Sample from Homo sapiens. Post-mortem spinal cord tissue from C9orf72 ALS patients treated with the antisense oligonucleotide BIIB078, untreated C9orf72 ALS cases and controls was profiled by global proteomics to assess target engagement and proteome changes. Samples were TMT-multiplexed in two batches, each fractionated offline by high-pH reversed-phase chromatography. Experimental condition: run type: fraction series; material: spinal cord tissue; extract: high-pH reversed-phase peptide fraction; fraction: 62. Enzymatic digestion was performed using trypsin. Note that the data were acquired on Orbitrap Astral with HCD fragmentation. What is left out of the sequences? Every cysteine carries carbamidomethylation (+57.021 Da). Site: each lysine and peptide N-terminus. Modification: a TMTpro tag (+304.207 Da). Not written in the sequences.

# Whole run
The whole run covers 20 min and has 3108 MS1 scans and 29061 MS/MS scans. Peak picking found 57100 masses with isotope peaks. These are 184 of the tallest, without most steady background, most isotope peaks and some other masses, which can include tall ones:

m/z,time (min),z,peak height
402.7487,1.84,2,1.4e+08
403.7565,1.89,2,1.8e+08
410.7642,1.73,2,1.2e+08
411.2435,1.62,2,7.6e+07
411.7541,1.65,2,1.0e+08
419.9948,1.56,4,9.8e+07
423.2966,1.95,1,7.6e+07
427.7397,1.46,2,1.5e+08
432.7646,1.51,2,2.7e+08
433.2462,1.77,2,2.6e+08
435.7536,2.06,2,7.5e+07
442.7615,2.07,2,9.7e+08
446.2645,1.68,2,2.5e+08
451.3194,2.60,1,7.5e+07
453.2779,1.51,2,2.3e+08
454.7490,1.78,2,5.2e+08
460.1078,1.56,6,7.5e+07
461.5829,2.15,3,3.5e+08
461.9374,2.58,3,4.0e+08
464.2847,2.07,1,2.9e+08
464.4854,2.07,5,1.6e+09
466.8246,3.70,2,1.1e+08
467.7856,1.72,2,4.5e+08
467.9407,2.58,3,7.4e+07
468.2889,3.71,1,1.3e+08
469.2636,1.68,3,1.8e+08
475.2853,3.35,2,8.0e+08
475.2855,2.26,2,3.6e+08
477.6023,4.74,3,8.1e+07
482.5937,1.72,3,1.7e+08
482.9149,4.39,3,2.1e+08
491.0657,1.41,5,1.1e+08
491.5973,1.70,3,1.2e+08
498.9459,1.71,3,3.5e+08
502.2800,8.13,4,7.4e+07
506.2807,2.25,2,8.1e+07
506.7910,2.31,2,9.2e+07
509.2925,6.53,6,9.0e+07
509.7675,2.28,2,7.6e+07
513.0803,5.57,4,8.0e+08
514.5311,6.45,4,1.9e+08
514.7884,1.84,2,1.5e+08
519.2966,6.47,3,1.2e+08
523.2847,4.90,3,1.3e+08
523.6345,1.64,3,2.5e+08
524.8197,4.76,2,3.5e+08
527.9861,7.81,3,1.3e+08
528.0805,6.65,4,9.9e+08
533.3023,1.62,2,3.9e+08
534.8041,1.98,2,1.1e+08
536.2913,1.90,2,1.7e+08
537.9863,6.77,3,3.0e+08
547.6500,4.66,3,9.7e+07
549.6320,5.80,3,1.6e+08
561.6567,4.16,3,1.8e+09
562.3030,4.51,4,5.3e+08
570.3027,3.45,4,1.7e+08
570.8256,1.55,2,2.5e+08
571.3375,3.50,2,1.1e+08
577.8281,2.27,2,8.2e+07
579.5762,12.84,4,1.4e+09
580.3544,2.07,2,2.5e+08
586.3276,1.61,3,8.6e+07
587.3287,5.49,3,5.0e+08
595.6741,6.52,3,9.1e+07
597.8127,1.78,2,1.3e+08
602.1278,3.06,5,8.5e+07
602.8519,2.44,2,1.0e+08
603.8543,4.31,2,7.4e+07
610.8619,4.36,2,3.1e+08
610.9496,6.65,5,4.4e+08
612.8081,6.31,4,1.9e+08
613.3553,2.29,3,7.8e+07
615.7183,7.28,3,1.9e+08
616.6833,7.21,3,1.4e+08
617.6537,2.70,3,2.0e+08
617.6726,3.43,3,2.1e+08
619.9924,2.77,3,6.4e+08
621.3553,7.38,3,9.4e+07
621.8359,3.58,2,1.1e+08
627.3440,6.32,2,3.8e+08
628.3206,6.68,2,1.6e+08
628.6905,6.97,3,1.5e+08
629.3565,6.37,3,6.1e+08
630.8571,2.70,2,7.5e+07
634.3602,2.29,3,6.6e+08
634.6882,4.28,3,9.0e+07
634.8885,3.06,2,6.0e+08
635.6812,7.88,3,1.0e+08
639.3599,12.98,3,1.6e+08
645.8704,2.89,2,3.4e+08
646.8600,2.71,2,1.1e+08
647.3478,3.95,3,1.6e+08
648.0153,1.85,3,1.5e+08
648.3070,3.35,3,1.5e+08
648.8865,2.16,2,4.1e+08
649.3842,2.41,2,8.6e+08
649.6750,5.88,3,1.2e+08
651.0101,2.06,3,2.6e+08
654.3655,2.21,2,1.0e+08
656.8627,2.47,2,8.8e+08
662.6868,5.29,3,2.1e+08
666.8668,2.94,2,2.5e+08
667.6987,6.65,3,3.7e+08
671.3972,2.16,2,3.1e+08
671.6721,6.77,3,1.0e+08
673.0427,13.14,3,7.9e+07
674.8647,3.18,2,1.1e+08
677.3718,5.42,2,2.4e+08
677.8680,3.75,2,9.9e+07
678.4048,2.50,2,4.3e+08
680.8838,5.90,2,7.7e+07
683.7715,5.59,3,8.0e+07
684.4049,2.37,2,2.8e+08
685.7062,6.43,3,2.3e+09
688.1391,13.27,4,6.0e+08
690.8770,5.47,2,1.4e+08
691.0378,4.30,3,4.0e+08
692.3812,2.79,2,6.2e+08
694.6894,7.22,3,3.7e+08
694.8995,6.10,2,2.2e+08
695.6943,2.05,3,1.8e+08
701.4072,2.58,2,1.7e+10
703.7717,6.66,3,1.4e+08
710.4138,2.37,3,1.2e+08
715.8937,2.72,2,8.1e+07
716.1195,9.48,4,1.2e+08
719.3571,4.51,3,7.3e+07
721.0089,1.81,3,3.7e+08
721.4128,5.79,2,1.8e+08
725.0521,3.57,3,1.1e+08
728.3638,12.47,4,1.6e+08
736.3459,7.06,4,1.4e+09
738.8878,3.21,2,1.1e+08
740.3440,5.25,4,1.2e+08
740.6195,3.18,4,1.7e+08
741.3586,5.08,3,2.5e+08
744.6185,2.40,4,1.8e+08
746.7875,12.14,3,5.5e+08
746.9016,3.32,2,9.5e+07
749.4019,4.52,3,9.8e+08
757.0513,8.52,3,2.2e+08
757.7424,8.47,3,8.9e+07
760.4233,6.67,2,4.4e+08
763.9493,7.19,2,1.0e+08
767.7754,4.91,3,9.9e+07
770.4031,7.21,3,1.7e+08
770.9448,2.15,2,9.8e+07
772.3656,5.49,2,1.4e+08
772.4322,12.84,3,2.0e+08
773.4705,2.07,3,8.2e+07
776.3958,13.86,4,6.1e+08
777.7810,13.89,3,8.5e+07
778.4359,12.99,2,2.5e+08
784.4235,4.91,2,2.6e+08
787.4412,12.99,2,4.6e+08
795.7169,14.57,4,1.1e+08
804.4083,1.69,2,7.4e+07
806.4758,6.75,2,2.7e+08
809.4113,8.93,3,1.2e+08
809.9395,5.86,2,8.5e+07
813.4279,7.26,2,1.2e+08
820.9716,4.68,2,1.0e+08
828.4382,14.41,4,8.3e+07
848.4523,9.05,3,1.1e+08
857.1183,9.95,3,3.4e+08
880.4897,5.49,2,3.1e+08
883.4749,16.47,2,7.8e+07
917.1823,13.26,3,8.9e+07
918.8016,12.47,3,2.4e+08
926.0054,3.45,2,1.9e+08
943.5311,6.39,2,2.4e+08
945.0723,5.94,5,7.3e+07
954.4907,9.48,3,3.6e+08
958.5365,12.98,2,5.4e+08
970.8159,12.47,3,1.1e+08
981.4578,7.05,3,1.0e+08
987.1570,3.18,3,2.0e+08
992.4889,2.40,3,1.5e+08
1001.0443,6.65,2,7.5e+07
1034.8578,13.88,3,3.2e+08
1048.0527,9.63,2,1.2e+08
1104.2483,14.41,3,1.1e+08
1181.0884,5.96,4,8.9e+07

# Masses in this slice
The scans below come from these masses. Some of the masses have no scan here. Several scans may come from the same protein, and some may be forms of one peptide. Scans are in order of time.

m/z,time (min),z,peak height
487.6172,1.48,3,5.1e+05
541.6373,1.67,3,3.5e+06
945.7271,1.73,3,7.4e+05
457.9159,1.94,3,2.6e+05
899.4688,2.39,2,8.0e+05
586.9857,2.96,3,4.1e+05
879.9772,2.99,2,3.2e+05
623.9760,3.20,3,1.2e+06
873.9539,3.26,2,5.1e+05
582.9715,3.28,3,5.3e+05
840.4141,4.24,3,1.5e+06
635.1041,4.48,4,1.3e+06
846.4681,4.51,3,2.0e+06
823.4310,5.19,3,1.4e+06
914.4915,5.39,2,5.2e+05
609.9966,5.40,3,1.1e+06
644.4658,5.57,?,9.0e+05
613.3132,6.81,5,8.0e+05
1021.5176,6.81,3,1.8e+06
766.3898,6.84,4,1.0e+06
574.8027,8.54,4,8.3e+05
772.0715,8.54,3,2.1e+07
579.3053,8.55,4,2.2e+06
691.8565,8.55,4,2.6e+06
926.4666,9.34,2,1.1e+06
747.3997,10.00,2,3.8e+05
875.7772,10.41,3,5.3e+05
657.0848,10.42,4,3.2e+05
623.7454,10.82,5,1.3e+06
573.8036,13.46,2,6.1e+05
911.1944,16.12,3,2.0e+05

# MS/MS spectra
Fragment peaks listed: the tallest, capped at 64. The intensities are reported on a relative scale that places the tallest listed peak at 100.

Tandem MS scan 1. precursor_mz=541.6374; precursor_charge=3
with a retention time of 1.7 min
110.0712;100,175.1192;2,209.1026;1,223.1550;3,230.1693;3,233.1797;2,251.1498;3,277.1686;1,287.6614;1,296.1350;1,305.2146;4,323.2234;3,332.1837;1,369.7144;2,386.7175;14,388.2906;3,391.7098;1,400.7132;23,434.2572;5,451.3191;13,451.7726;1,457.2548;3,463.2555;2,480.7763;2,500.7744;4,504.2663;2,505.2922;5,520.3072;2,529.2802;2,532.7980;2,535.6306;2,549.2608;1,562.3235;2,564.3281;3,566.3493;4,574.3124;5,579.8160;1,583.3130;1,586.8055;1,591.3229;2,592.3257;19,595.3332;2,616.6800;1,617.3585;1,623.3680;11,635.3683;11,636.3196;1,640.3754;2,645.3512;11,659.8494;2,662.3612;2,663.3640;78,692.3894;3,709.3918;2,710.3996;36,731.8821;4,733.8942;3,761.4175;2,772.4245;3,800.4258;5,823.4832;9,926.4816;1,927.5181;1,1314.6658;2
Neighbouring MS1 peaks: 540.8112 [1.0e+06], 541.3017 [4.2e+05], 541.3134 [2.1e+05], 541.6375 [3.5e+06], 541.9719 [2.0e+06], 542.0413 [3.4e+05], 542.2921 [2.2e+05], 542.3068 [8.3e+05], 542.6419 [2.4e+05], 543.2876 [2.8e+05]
Match: EASAHISGDK (prob. 99%)
Peak assignments: {"immonium H": 110.07, "int AH": 209.10, "int HI-CO": 223.16, "int HI": 251.15, "int SAH": 296.14, "cleaved tag": 305.21, "b5-H2O++": 391.71, "b5++": 400.71, "b1": 434.26, "y1": 451.32, "b6++": 457.25, "y6++": 480.78, "b7++": 500.77, "b2": 505.29, "b8++": 529.28, "precursor-H2O+++": 535.63, "a3": 564.33, "y2": 566.35, "b3-H2O": 574.31, "b9++": 586.81, "b3": 592.33, "y9++": 595.33, "y3": 623.37, "a4": 635.37, "b4-H2O": 645.35, "b4": 663.36, "y4-H2O": 692.39, "y4": 710.40, "a5": 772.42, "b5": 800.43, "y5": 823.48}

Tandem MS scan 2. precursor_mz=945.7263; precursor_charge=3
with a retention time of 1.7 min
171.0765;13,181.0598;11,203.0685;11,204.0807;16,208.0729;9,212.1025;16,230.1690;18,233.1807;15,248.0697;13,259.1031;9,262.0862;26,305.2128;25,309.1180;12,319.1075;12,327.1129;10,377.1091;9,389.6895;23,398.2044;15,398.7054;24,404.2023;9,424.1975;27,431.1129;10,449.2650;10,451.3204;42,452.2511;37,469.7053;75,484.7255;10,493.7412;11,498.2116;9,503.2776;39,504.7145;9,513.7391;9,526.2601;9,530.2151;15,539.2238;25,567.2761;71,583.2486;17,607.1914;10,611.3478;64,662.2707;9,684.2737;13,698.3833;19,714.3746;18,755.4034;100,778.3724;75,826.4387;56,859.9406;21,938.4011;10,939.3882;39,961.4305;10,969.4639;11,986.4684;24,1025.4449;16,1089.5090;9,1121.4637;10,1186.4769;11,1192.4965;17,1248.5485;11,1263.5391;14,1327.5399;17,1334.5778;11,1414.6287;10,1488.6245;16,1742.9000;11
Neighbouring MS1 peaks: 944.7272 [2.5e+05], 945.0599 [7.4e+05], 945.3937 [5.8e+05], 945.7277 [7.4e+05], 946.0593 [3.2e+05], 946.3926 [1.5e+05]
Match: M(+15.99)DPNCSCATGGSCTCTGSCK (prob. 90%)
Peak assignments: {"cleaved tag": 305.21, "int SCA": 319.11, "y1": 451.32, "b1": 452.25, "b2-CH4SO": 503.28, "b2": 567.28, "y2": 611.35, "y3": 698.38, "b4-CH4SO": 714.37, "y4": 755.40, "b4": 778.37, "b5": 938.40, "b6-CH4SO": 961.43, "b7-CH4SO": 1121.46, "b8-CH4SO": 1192.50}

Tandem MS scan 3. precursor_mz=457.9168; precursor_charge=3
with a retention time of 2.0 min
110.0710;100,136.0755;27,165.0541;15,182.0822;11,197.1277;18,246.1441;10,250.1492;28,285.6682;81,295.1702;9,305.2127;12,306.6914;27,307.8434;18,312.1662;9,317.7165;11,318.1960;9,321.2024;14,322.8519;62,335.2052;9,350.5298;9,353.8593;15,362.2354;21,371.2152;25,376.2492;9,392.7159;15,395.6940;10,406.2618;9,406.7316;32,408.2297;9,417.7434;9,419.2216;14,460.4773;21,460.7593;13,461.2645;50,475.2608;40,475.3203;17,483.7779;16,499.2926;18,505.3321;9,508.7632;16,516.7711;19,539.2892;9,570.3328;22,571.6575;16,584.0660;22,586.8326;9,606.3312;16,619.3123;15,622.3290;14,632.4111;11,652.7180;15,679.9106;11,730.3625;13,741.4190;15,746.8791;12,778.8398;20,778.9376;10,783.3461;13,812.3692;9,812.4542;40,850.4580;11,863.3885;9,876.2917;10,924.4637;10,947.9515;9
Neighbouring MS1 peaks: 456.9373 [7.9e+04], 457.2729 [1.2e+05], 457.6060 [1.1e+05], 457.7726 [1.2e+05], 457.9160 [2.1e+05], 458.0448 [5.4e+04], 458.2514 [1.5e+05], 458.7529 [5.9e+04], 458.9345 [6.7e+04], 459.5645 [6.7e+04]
Match: GLHEAHQLY (prob. 99%)
Peak assignments: {"immonium H": 110.07, "immonium Y": 136.08, "y1": 182.08, "cleaved tag": 305.21, "b3++": 306.69, "b1": 362.24, "b4++": 371.22, "b5++": 406.73, "b6++": 475.26, "b2": 475.32, "b7++": 539.29, "b8-H2O++": 586.83, "b4": 741.42, "b5": 812.45}

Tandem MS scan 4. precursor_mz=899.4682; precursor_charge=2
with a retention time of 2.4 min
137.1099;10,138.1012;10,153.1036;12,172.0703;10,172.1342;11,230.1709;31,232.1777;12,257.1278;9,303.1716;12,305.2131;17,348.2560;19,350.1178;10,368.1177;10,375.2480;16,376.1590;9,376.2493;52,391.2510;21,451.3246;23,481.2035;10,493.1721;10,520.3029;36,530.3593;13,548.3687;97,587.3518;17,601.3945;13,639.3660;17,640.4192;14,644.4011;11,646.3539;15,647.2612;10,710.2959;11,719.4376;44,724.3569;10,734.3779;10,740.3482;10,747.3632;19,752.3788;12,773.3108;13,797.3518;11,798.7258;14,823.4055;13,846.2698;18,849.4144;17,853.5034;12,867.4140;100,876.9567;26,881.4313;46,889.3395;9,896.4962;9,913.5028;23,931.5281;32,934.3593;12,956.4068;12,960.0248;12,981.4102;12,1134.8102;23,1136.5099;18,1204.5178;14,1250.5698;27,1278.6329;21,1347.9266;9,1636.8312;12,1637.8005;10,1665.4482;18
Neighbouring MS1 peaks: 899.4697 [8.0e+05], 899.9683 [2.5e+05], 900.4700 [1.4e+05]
Match: GGTMTDPDGNPK (prob. 99%)
Peak assignments: {"cleaved tag": 305.21, "y1": 451.32, "int PDGNP": 481.20, "b3": 520.30, "y2-H2O": 530.36, "y2": 548.37, "y3-H2O": 644.40, "y4": 719.44, "b5-H2O": 734.38, "b5": 752.38, "b6-H2O": 849.41, "b6": 867.41, "y6-H2O": 913.50, "y6": 931.53, "b9": 1136.51, "b10": 1250.57, "y9": 1278.63}

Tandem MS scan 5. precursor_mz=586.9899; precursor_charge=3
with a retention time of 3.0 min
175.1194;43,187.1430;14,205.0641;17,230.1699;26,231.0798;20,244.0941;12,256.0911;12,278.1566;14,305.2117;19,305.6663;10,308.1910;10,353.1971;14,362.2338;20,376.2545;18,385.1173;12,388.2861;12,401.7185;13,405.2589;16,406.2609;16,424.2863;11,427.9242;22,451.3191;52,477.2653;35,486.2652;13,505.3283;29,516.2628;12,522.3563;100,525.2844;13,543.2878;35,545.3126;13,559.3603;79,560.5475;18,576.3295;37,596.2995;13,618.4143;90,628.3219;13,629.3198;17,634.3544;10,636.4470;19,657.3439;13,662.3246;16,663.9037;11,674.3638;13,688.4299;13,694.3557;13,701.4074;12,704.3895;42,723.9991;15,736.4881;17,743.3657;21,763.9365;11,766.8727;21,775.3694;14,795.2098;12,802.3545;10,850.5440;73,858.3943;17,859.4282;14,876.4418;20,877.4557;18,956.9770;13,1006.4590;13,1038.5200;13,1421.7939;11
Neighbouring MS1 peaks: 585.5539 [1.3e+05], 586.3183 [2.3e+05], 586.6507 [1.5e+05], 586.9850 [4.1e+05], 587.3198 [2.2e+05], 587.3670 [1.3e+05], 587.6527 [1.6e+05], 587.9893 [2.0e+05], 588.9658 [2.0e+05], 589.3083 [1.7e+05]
Match: GDVQDGM(+15.99)TIAK (prob. 99%)
Peak assignments: {"cleaved tag": 305.21, "b1": 362.23, "y1": 451.32, "b2": 477.27, "y2-NH3": 505.33, "y2": 522.36, "b3": 576.33, "y3-NH3": 618.41, "b4": 704.39, "y4": 736.49, "b6": 876.44}

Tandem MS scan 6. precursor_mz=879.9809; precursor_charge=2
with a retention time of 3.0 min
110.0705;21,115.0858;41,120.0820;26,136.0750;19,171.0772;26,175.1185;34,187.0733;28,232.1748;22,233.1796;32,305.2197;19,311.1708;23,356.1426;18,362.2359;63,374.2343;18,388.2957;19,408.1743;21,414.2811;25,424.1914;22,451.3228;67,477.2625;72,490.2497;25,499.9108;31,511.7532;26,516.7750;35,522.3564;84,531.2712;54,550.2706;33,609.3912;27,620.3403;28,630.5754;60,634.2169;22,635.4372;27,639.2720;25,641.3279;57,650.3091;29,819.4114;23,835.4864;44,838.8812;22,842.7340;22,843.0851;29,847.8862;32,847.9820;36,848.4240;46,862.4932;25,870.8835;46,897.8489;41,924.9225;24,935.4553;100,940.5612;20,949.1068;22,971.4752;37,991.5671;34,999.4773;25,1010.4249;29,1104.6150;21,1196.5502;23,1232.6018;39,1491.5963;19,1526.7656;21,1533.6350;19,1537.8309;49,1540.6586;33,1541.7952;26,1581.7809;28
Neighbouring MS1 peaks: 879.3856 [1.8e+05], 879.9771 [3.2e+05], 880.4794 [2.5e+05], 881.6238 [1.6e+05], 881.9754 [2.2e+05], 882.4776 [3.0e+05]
Same neutral mass as scan 5, in a different charge state and at about the same time. Recurring here: that scan's b1, b2, y1 and y2.
Match: GDVQDGM(+15.99)TIAK (prob. 99%)
Peak assignments: {"b1": 362.24, "y1": 451.32, "b2": 477.26, "y2": 522.36, "y3": 635.44, "b5": 819.41, "precursor-CH4SO++": 847.98, "y6": 940.56, "y7-CH4SO": 991.57}

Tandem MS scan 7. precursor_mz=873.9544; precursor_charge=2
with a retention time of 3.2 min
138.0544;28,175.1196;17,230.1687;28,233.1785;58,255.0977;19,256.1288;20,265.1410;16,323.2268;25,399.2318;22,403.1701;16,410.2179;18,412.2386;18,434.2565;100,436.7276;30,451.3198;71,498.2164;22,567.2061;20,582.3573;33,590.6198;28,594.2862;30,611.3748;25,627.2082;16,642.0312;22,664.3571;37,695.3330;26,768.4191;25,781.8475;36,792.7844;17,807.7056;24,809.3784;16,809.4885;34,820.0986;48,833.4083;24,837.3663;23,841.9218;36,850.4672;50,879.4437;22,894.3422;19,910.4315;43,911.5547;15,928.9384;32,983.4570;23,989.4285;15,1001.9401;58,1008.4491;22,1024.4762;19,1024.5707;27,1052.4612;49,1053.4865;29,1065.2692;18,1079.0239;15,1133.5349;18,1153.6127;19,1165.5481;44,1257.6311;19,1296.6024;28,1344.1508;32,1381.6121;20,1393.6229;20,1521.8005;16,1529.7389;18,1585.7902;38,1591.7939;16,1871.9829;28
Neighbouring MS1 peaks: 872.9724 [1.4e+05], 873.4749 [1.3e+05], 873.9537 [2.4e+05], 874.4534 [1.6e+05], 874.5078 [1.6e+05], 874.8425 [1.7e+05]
Match: ECENTNIMK (prob. 99%)
Peak assignments: {"b1": 434.26, "y1": 451.32, "y2": 582.36, "b2": 594.29, "a3": 695.33, "a4": 809.38, "y4": 809.49, "b4": 837.37, "y6": 1024.57, "b6": 1052.46, "y7": 1153.61, "b7": 1165.55, "b8": 1296.60}

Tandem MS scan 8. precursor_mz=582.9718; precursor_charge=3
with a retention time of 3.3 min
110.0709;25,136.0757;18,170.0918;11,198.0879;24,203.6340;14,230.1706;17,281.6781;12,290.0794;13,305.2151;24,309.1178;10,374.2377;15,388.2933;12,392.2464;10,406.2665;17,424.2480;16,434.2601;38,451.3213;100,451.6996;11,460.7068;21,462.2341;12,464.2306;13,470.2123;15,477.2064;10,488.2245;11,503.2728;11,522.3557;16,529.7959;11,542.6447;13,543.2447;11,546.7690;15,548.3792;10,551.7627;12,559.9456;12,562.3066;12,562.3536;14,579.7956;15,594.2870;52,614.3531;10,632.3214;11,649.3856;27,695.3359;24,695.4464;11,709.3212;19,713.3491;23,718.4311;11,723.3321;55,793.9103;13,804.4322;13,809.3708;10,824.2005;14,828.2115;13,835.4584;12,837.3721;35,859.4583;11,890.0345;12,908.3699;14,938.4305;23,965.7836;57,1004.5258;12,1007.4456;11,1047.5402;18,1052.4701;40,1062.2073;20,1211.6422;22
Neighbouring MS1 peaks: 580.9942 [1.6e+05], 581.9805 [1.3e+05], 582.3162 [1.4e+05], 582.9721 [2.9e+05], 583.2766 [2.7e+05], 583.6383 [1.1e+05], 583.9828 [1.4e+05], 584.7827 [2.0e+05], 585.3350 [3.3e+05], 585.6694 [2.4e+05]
Same neutral mass as scan 7, in a different charge state and at about the same time. Shared peaks include that scan's b1, b2, b4, b6 and y1.
Match: ECENTNIMK (prob. 99%)
Peak assignments: {"cleaved tag": 305.22, "a1": 406.27, "b1": 434.26, "y1": 451.32, "b2": 594.29, "a3": 695.34, "y3": 695.45, "b3": 723.33, "b4": 837.37, "b5": 938.43, "b6": 1052.47}

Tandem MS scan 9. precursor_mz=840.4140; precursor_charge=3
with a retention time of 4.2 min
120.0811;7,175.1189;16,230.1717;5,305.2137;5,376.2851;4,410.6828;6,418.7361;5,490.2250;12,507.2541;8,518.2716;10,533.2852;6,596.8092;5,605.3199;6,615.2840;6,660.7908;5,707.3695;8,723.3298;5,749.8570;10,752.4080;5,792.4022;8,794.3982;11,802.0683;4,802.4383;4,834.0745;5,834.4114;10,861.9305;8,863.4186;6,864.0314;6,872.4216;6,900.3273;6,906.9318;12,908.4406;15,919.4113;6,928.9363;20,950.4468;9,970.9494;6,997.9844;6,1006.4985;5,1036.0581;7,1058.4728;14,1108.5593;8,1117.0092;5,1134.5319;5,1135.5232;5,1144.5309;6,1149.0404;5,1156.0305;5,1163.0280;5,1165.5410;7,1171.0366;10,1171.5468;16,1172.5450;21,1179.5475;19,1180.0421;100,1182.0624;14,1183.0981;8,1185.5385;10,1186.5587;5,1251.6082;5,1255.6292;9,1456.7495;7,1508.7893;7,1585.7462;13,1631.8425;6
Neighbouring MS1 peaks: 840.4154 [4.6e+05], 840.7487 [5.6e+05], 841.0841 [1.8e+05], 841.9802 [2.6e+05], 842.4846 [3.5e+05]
Match: VSGDRDENSFSLNSSISSSAR (prob. 99%)
Peak assignments: {"immonium F": 120.08, "y1": 175.12, "cleaved tag": 305.21, "a1": 376.29, "y5-NH3": 490.23, "y5": 507.25, "y7": 707.37, "b11++": 749.86, "y8": 794.40, "b5-NH3": 802.44, "precursor-H2O+++": 834.41, "b13++": 863.42, "b14++": 906.93, "y9": 908.44, "y17++": 928.94, "b15++": 950.45, "b16-H2O++": 997.98, "y20++": 1058.47, "y11": 1108.56, "y12": 1255.63, "y15": 1585.75}

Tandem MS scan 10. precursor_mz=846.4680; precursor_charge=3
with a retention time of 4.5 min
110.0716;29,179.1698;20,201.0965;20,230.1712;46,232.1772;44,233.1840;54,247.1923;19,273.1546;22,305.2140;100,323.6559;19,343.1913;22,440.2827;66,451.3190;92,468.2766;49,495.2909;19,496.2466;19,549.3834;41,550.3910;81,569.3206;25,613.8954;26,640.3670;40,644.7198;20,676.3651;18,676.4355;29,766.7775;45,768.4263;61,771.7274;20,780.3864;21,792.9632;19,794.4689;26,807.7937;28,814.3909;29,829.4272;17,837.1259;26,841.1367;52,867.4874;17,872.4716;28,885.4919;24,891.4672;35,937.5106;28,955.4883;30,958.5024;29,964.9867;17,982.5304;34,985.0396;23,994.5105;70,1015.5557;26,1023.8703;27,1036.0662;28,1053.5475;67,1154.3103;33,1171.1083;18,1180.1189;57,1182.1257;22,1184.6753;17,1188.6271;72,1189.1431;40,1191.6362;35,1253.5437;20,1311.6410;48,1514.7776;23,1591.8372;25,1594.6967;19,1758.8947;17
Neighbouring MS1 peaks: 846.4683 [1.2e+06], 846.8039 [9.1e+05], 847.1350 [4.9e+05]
Match: YTAQVDAEEKEDVK (prob. 99%)
Peak assignments: {"cleaved tag": 305.21, "a1": 440.28, "y1": 451.32, "b1": 468.28, "y2": 550.39, "b2": 569.32, "y5++": 613.90, "b3": 640.37, "b4": 768.43, "y4": 794.47, "b5": 867.49, "b10++": 872.47, "y10++": 885.49, "b6": 982.53, "y12++": 985.04, "b12++": 994.51, "b7": 1053.55, "b9": 1311.64}

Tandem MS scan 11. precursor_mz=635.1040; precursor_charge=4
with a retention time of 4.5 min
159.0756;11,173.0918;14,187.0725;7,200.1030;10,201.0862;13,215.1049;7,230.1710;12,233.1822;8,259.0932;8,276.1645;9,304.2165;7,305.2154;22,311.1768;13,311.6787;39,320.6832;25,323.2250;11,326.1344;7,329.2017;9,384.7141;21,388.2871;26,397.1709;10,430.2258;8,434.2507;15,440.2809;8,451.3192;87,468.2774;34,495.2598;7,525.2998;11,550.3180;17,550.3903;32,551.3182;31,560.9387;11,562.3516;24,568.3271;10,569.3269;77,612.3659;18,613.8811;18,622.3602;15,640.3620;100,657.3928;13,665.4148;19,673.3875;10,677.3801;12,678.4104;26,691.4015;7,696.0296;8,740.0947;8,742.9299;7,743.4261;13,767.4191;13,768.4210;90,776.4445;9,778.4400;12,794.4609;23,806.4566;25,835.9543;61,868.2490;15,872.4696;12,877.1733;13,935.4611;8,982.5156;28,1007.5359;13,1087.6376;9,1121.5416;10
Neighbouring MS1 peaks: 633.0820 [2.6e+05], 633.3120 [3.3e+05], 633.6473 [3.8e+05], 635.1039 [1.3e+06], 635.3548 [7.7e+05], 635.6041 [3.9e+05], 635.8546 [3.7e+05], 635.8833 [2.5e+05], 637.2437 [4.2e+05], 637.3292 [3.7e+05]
The same neutral mass as scan 10, in a different charge state and at about the same time. The peaks in common include scan 10's b3, b4, b6, b10++, y1, y2, y4 and y5++.
Match: YTAQVDAEEKEDVK (prob. 99%)
Peak assignments: {"int DA-CO": 159.08, "int TA": 173.09, "int DA": 187.07, "int AQ": 200.10, "int AE": 201.09, "int EE": 259.09, "cleaved tag": 305.22, "a1": 440.28, "y1": 451.32, "b1": 468.28, "y2": 550.39, "b2-H2O": 551.32, "int EK": 562.35, "b2": 569.33, "a3": 612.37, "y5++": 613.88, "b3-H2O": 622.36, "b3": 640.36, "y3": 665.41, "int KED": 677.38, "y6++": 678.41, "y7++": 742.93, "b4": 768.42, "y4-H2O": 776.44, "y8++": 778.44, "y4": 794.46, "y9++": 835.95, "b10++": 872.47, "b6": 982.52}

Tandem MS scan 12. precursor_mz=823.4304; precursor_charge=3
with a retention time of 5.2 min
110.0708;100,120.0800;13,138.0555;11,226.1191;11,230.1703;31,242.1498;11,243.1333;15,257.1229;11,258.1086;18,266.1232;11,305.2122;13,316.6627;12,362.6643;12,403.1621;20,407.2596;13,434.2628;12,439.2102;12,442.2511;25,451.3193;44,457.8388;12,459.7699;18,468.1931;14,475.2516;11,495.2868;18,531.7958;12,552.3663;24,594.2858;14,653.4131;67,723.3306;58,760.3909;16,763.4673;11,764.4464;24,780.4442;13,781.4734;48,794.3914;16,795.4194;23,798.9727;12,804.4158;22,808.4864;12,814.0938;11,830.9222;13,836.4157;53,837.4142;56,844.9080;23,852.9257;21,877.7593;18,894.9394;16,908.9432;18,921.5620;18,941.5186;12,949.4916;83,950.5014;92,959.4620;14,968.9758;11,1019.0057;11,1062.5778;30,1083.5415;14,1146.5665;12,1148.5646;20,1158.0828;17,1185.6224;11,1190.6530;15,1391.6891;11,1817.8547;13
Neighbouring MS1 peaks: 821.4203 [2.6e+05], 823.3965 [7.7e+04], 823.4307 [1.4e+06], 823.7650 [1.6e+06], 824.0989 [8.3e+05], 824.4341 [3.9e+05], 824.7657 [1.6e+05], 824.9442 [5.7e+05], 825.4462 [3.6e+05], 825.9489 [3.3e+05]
Match: ECELLLQECAHQTTK (prob. 99%)
Peak assignments: {"immonium H": 110.07, "int LQ": 242.15, "int EL": 243.13, "int QE": 258.11, "int HQ": 266.12, "cleaved tag": 305.21, "int CEL": 403.16, "b1": 434.26, "y1": 451.32, "y5++": 459.77, "y6++": 495.29, "y2": 552.37, "b2": 594.29, "y3": 653.41, "b3": 723.33, "y10++": 760.39, "y4-H2O": 763.47, "y4-NH3": 764.45, "y4": 781.47, "b4": 836.42, "b4 isotope": 837.41, "b5": 949.49, "b5 isotope": 950.50, "b6": 1062.58, "b7": 1190.65}

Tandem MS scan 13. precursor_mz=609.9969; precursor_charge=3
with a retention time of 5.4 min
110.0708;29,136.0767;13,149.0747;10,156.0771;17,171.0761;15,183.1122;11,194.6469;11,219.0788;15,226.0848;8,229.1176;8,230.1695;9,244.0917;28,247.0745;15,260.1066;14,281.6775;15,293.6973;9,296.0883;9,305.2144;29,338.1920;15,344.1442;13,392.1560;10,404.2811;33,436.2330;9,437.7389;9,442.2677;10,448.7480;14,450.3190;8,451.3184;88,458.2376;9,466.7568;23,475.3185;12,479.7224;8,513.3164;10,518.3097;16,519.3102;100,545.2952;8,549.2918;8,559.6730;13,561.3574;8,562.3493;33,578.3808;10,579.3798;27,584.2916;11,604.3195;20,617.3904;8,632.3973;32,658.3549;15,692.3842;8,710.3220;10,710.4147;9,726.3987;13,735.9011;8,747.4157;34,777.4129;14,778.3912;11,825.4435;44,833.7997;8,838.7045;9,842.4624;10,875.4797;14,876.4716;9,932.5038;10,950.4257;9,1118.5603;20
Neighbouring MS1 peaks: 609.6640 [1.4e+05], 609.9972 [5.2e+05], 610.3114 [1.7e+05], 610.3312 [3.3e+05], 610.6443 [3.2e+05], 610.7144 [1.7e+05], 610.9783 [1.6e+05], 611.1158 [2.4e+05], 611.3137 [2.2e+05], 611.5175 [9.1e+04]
Match: VDIDQGADMQK (prob. 99%)
Peak assignments: {"int DM-CO": 219.08, "int DI": 229.12, "int DQ": 244.09, "int DM": 247.07, "int MQ": 260.11, "y2-NH3++": 281.68, "cleaved tag": 305.21, "int DID": 344.14, "b1": 404.28, "y5++": 448.75, "y1": 451.32, "b2": 519.31, "y2-NH3": 562.35, "y2": 579.38, "precursor-NH3+++": 604.32, "b3": 632.40, "y3": 710.41, "b4": 747.42, "y4": 825.44, "b5": 875.48, "b6": 932.50, "b8": 1118.56}

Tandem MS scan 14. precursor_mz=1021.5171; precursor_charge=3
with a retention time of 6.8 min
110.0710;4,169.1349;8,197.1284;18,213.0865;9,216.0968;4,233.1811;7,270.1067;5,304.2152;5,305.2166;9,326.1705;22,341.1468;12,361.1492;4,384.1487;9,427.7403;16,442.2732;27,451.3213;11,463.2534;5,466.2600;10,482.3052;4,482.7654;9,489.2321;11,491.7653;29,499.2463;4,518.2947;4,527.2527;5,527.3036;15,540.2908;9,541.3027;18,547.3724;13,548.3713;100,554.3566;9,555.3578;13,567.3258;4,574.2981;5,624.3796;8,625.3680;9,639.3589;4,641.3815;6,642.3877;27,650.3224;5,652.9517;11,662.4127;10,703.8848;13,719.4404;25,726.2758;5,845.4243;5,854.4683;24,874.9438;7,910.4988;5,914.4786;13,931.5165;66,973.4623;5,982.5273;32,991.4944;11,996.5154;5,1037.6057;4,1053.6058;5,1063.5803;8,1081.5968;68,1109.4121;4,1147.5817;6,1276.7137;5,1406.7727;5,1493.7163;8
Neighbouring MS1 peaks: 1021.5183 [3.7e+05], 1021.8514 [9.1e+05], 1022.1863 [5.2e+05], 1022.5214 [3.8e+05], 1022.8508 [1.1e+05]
Against scan 4, the neutral mass is about 1264.61 Da heavier. The peaks in common include scan 4's y1, y2, y4 and y6.
Match: HISPDQVPVEYGGTMTDPDGNPK (prob. 99%)
Peak assignments: {"immonium H": 110.07, "int VP-CO": 169.13, "int VP": 197.13, "int PD": 213.09, "int GGT": 216.10, "int PDG": 270.11, "cleaved tag": 305.22, "int PVE": 326.17, "int PDQ": 341.15, "int PDGN": 384.15, "b5++": 427.74, "b1": 442.27, "y1": 451.32, "y6++": 466.26, "b6-H2O++": 482.77, "int PVEY": 489.23, "b6++": 491.77, "b7++": 541.30, "y2": 548.37, "b2": 555.36, "y8++": 574.30, "b3-H2O": 624.38, "b9++": 639.36, "b3": 642.39, "y3": 662.41, "b10++": 703.88, "y4": 719.44, "b5": 854.47, "y6-NH3": 914.48, "y6": 931.52, "b6": 982.53, "y16++": 991.49, "a7": 1053.61, "b7-H2O": 1063.58, "b7": 1081.60, "y8": 1147.58, "b10": 1406.77, "y12": 1493.72}

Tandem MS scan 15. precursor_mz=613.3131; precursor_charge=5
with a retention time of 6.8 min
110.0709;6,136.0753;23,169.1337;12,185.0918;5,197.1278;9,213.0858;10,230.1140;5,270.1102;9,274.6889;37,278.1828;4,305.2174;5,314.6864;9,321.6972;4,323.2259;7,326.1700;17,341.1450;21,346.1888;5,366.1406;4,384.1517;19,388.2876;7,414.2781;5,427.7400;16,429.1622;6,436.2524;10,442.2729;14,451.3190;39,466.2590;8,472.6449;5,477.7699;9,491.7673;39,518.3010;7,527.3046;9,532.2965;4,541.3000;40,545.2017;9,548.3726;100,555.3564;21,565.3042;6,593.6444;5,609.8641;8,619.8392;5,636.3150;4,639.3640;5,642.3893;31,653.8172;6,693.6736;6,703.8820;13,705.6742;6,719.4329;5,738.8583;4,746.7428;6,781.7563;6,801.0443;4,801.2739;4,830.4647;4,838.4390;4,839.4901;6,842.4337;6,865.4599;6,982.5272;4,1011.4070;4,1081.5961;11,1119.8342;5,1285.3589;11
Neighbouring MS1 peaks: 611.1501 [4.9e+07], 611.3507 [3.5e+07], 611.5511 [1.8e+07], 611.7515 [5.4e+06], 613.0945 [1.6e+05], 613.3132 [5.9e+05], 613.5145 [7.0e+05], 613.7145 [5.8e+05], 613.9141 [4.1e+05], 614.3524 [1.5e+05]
Same neutral mass as scan 14, in a different charge state and at about the same time. Shared peaks include scan 14's b7, b7++, b9++, b10++, y1, y2, y4 and y6++.
Match: HISPDQVPVEYGGTMTDPDGNPK (prob. 99%)
Peak assignments: {"immonium H": 110.07, "immonium Y": 136.08, "int VP-CO": 169.13, "int SP": 185.09, "int VP": 197.13, "int PD": 213.09, "int PDG": 270.11, "y2++": 274.69, "b2++": 278.18, "b3++": 321.70, "int PVE": 326.17, "int PDQ": 341.15, "int PDGN": 384.15, "a1": 414.28, "b5++": 427.74, "int TDPD": 429.16, "b1": 442.27, "y1": 451.32, "y6++": 466.26, "b6++": 491.77, "b7-H2O++": 532.30, "b7++": 541.30, "y2": 548.37, "b2": 555.36, "b9++": 639.36, "b3": 642.39, "b10++": 703.88, "y4": 719.43, "y12-NH3++": 738.86, "b13++": 842.43, "b6": 982.53, "b7": 1081.60}

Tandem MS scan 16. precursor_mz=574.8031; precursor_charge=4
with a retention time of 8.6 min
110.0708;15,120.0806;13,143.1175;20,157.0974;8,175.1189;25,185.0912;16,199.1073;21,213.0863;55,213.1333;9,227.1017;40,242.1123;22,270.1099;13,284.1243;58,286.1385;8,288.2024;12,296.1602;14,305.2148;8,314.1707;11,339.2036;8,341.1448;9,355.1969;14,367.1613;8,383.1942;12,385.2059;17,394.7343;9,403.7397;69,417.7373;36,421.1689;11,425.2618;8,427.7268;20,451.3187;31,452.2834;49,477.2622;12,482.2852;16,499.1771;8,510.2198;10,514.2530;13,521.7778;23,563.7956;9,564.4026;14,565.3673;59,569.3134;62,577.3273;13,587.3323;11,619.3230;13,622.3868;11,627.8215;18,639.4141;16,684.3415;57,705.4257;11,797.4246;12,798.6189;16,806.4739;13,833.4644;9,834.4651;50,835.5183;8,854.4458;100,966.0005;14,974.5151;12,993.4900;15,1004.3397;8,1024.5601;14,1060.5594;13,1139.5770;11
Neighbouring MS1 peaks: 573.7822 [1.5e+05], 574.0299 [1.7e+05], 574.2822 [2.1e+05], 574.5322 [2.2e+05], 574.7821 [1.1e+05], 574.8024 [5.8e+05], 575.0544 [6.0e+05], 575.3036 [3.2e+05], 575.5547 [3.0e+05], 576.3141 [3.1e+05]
Match: FLGT(-18.01)EPEPDAVGLDSGHIR (prob. 65%); alternatively FLGTE(-18.01)PEPDAVGLDSGHIR (prob. 25%)
These differ only in where the modification sits.
Peak assignments, assuming the first: {"immonium H": 110.07, "immonium F": 120.08, "int VG": 157.10, "y1": 175.12, "int T(-18.01)E-CO": 185.09, "int EP-CO": 199.11, "int T(-18.01)E": 213.09, "y3++": 213.13, "int EP": 227.10, "int GT(-18.01)E": 270.11, "int PDA": 284.12, "int DAV": 286.14, "y2": 288.20, "cleaved tag": 305.21, "int GT(-18.01)EP": 367.16, "int LGT(-18.01)E": 383.19, "int VGLD": 385.21, "y3": 425.26, "y8++": 427.73, "b1": 452.28, "y9++": 477.26, "y4": 482.29, "int PEPDA": 510.22, "b2": 565.37, "y5": 569.31, "b3": 622.39, "y6": 684.34, "b4": 705.43, "y7": 797.42, "a5": 806.47, "b5": 834.47, "y8": 854.45, "y10": 1024.56, "b7": 1060.56, "y11": 1139.58}

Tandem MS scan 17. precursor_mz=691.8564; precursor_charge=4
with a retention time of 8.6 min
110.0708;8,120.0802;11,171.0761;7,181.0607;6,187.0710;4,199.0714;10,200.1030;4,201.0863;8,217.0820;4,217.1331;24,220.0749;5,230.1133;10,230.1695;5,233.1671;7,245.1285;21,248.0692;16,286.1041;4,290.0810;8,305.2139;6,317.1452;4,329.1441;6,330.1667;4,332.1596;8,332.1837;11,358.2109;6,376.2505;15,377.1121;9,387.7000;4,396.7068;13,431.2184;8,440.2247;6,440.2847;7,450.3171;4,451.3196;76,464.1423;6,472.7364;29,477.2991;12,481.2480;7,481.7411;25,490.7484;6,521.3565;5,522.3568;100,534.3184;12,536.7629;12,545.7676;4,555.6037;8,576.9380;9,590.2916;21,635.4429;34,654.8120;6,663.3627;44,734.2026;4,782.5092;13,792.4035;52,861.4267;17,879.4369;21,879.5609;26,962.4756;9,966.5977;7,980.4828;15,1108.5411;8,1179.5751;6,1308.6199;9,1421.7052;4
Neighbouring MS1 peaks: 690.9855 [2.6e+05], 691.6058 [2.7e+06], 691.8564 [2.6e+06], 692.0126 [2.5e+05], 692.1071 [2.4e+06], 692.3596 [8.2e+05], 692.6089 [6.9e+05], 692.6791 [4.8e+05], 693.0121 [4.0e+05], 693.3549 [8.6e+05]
Match: ATGEESTQAEISCESPFLAK via the M+1 peak (prob. 99%)
Peak assignments: {"immonium F": 120.08, "int GE": 187.07, "int ES-H2O": 199.07, "int QA": 200.10, "int AE": 201.09, "int ES": 217.08, "int PF-CO": 217.13, "int SC-CO": 220.07, "int TQ": 230.11, "int PF": 245.13, "int SC": 248.07, "int CE": 290.08, "cleaved tag": 305.21, "int STQ": 317.15, "int QAE": 329.14, "int EIS": 330.17, "int SPF": 332.16, "int PFL": 358.21, "b1": 376.25, "int SCE": 377.11, "y5++": 440.28, "y1": 451.32, "int SCES": 464.14, "b2": 477.30, "y2": 522.36, "b3": 534.32, "y3": 635.44, "b4": 663.36, "y4": 782.51, "b5": 792.40, "b6-H2O": 861.43, "b6": 879.44, "y5": 879.56, "b7-H2O": 962.48, "y6": 966.60, "b7": 980.48, "b8": 1108.54, "b9": 1179.58, "b10": 1308.62, "b11": 1421.71}

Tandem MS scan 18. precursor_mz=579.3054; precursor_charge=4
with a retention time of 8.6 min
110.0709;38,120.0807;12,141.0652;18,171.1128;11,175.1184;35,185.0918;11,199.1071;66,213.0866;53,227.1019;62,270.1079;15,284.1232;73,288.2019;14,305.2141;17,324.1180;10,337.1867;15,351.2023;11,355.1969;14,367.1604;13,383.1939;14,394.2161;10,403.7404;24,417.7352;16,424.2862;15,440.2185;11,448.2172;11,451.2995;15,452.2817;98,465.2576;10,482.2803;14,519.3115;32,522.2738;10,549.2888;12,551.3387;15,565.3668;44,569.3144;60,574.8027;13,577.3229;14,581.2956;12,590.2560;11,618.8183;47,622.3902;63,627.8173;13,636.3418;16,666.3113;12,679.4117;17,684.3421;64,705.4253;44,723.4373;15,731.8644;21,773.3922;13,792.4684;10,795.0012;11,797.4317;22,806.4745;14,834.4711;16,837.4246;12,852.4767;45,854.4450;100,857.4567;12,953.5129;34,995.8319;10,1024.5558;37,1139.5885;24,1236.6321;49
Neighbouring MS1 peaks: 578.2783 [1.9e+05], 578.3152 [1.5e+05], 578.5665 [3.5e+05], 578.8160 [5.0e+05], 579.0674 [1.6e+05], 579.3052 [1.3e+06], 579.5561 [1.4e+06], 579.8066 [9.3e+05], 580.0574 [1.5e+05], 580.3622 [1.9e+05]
Match: FLGTEPEPDAVGLDSGHIR (prob. 99%)
Peak assignments: {"immonium H": 110.07, "immonium F": 120.08, "int LG": 171.11, "y1": 175.12, "int PD-CO": 185.09, "int EP-CO": 199.11, "int PD": 213.09, "int EP": 227.10, "int PDA": 284.12, "y2": 288.20, "cleaved tag": 305.21, "int PDAV": 383.19, "a1": 424.29, "b1": 452.28, "y4-NH3": 465.26, "y4": 482.28, "b2": 565.37, "y5": 569.31, "precursor-H2O++++": 574.80, "y12++": 618.82, "b3": 622.39, "y6": 684.34, "b4-H2O": 705.43, "b4": 723.44, "y14++": 731.86, "y7": 797.43, "b5-H2O": 834.47, "y8-NH3": 837.42, "b5": 852.48, "y8": 854.45, "y9": 953.51, "y10": 1024.56, "y11": 1139.59, "y12": 1236.63}

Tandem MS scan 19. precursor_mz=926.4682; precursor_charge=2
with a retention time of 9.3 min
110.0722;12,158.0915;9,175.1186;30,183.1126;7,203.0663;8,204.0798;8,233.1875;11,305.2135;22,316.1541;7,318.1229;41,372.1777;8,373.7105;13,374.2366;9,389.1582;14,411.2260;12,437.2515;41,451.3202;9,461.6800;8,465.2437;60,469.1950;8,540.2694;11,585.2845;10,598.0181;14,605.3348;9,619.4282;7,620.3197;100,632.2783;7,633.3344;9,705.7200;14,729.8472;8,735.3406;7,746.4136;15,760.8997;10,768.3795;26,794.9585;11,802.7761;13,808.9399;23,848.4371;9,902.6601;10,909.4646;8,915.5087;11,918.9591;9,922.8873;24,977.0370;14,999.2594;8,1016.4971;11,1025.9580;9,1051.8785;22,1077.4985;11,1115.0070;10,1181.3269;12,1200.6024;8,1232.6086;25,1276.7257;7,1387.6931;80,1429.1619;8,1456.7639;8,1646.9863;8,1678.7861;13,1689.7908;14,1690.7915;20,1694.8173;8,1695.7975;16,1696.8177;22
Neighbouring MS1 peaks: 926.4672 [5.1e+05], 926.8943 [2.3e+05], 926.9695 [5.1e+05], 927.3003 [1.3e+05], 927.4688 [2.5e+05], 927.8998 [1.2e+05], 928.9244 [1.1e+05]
Match: CPALEELDLTACR (prob. 99%)
Peak assignments: {"y1-NH3": 158.09, "y1": 175.12, "cleaved tag": 305.21, "y2-NH3": 318.12, "int LEE": 372.18, "y3-NH3": 389.16, "int PALE": 411.23, "a1": 437.25, "b1": 465.24, "int PALEE": 540.27, "a3": 605.33, "y5": 620.32, "b3": 633.33, "y6": 735.34, "b4": 746.41, "y7": 848.44, "b8": 1232.61, "y12": 1387.69}

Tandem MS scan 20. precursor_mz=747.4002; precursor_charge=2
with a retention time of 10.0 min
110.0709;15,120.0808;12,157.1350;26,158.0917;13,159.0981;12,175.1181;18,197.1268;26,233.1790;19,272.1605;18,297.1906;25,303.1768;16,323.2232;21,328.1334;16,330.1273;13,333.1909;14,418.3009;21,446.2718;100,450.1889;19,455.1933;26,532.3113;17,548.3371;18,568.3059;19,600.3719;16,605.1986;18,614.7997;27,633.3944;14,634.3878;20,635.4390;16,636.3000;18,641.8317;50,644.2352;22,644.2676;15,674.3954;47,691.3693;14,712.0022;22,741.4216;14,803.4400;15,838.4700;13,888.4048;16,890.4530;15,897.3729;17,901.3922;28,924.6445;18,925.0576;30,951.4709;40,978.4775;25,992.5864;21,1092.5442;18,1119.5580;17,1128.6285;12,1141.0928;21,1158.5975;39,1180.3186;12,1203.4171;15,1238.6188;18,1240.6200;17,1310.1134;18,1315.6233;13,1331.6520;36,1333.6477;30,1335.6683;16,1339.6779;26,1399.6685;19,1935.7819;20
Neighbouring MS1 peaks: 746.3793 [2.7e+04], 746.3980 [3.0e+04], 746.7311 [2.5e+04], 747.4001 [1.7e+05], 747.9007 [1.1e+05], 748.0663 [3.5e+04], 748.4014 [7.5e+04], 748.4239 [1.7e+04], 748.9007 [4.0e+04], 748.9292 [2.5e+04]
Match: WAEELDALSR (prob. 99%)
Peak assignments: {"y1-NH3": 158.09, "y1": 175.12, "y4": 446.27, "b3": 691.37, "b7": 1119.56}

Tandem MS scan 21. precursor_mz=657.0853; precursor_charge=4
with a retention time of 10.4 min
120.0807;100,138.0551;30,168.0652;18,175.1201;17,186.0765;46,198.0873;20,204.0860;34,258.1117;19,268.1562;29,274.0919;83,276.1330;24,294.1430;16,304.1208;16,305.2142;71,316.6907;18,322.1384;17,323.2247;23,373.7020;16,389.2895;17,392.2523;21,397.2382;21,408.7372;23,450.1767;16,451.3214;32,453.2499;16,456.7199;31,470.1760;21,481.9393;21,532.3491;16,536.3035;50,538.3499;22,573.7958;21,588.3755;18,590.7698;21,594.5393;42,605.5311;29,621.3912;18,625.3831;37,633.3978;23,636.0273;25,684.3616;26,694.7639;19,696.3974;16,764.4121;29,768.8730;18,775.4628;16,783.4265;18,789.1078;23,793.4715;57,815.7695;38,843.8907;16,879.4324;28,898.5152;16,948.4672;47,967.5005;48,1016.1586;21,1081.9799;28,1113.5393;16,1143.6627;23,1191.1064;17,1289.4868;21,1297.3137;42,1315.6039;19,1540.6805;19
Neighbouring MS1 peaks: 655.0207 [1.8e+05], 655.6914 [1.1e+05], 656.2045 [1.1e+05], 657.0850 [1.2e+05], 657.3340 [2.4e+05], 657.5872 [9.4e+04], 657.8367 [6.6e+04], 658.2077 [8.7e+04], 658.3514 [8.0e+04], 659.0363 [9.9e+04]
Match: SGSLDDSFSDFQELPASSK (prob. 99%)
Peak assignments: {"immonium F": 120.08, "cleaved tag": 305.21, "int SFS": 322.14, "b1": 392.25, "y5++": 397.24, "y1": 451.32, "b3": 536.30, "y2": 538.35, "y3": 625.38, "b5": 764.41, "y5-H2O": 775.46, "y5": 793.47, "b6": 879.43, "b7-H2O": 948.47, "b8": 1113.54, "b10": 1315.60}

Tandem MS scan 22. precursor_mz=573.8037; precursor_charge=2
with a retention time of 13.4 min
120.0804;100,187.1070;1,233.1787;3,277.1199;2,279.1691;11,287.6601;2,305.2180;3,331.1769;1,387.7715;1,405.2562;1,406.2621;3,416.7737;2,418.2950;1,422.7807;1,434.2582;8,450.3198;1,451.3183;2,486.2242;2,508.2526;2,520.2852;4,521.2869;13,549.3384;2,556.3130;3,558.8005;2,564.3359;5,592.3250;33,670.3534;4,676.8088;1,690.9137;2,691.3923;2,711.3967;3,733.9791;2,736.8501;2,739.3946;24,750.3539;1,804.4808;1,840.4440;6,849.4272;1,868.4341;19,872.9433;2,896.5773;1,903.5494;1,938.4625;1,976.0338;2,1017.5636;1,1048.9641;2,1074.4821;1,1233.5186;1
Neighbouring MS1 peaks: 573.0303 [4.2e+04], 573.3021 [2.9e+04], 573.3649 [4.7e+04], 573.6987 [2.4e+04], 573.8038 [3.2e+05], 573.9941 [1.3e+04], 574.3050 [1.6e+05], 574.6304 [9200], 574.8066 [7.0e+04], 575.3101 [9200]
Match: ESAFEFL (prob. 85%)
Peak assignments: {"immonium F": 120.08, "int FE": 277.12, "y2": 279.17, "a1": 406.26, "b1": 434.26, "b2": 521.29, "a3": 564.34, "b3": 592.33, "a4": 711.40, "b4": 739.39, "a5": 840.44, "b5": 868.43}

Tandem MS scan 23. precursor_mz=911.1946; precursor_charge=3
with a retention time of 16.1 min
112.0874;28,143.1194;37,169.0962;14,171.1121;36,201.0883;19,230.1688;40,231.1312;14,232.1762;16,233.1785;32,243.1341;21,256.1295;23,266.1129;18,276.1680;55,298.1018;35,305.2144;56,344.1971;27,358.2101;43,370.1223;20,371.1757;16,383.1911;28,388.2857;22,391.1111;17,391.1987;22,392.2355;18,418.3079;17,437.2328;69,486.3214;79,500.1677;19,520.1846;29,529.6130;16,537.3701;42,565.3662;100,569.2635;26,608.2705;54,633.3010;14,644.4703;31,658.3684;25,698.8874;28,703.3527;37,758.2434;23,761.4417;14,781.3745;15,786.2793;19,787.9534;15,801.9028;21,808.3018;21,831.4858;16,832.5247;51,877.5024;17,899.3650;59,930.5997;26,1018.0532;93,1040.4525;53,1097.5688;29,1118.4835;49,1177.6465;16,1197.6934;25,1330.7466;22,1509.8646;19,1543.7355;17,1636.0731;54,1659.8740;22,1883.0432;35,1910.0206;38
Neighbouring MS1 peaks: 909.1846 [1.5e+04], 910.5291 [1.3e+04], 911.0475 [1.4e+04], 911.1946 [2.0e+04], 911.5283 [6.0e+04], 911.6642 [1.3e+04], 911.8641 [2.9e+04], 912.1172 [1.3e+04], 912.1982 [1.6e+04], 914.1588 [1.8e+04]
Match: LFPVAYNLIKPFLSEDTR (prob. 60%)
Peak assignments: {"immonium R-NH3": 112.09, "y2": 276.17, "cleaved tag": 305.21, "y3": 391.20, "a2": 537.37, "b2": 565.37, "y9++": 698.89, "b5": 832.52, "y10": 1509.86, "y13-NH3": 1883.04}

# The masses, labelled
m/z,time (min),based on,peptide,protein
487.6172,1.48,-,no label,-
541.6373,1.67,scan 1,EASAHISGDK,MAP2
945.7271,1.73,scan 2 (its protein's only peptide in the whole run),M(+15.99)DPNCSCATGGSCTCTGSCK,MT1A (rests on one peptide)
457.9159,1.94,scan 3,GLHEAHQLY,GGT7
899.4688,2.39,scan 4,GGTMTDPDGNPK,SEC14L2 (or a close relative)
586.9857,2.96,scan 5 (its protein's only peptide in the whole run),GDVQDGM(+15.99)TIAK,ALDH2 (rests on one peptide)
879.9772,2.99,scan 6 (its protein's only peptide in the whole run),GDVQDGM(+15.99)TIAK,ALDH2 (rests on one peptide)
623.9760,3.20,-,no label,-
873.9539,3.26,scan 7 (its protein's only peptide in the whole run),ECENTNIMK,GUCY1A2 (rests on one peptide)
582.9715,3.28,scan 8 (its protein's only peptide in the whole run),ECENTNIMK,GUCY1A2 (rests on one peptide)
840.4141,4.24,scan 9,VSGDRDENSFSLNSSISSSAR,MAP2
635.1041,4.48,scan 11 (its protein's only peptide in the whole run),YTAQVDAEEKEDVK,ATP5PD (rests on one peptide)
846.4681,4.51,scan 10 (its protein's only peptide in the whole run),YTAQVDAEEKEDVK,ATP5PD (rests on one peptide)
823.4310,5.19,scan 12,ECELLLQECAHQTTK,SEC14L2
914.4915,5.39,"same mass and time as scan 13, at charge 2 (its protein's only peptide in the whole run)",VDIDQGADMQK,ITGA7 (rests on one peptide)
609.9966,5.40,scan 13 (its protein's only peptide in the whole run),VDIDQGADMQK,ITGA7 (rests on one peptide)
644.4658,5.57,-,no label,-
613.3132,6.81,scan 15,HISPDQVPVEYGGTMTDPDGNPK,SEC14L2
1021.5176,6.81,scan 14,HISPDQVPVEYGGTMTDPDGNPK,SEC14L2
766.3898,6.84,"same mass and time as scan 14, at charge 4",HISPDQVPVEYGGTMTDPDGNPK,SEC14L2
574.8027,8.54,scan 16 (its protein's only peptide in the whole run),FLGT(-18.01)EPEPDAVGLDSGHIR (site uncertain),TST (rests on one peptide)
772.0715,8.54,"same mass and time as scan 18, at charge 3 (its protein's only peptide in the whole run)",FLGTEPEPDAVGLDSGHIR,TST (rests on one peptide)
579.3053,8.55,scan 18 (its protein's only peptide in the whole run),FLGTEPEPDAVGLDSGHIR,TST (rests on one peptide)
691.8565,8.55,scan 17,ATGEESTQAEISCESPFLAK via the M+1 peak,MAP2
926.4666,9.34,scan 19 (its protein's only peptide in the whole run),CPALEELDLTACR,FBXL15 (rests on one peptide)
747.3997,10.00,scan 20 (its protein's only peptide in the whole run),WAEELDALSR,PRMT9 (rests on one peptide)
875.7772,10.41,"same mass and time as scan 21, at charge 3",SGSLDDSFSDFQELPASSK,SYNRG
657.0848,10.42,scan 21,SGSLDDSFSDFQELPASSK,SYNRG
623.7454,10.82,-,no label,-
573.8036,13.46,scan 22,ESAFEFL,MDH1
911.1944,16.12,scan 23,LFPVAYNLIKPFLSEDTR (uncertain),"SEC14L2, if the peptide is right"

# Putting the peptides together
- Scans 1, 9 and 17: 3 peptides of Microtubule-associated protein 2 (MAP2, P11137). These scans cover residues 774-793, 934-943 and 1554-1574 of its 1827 residues.
- Scans 4, 12, 14 and 15: 3 peptides of SEC14-like protein 2 (SEC14L2, O76054). These scans cover residues 127-141 and 231-253 of its 403 residues. 1 of the peptides could also come from a close relative. Scan 23 may belong here too.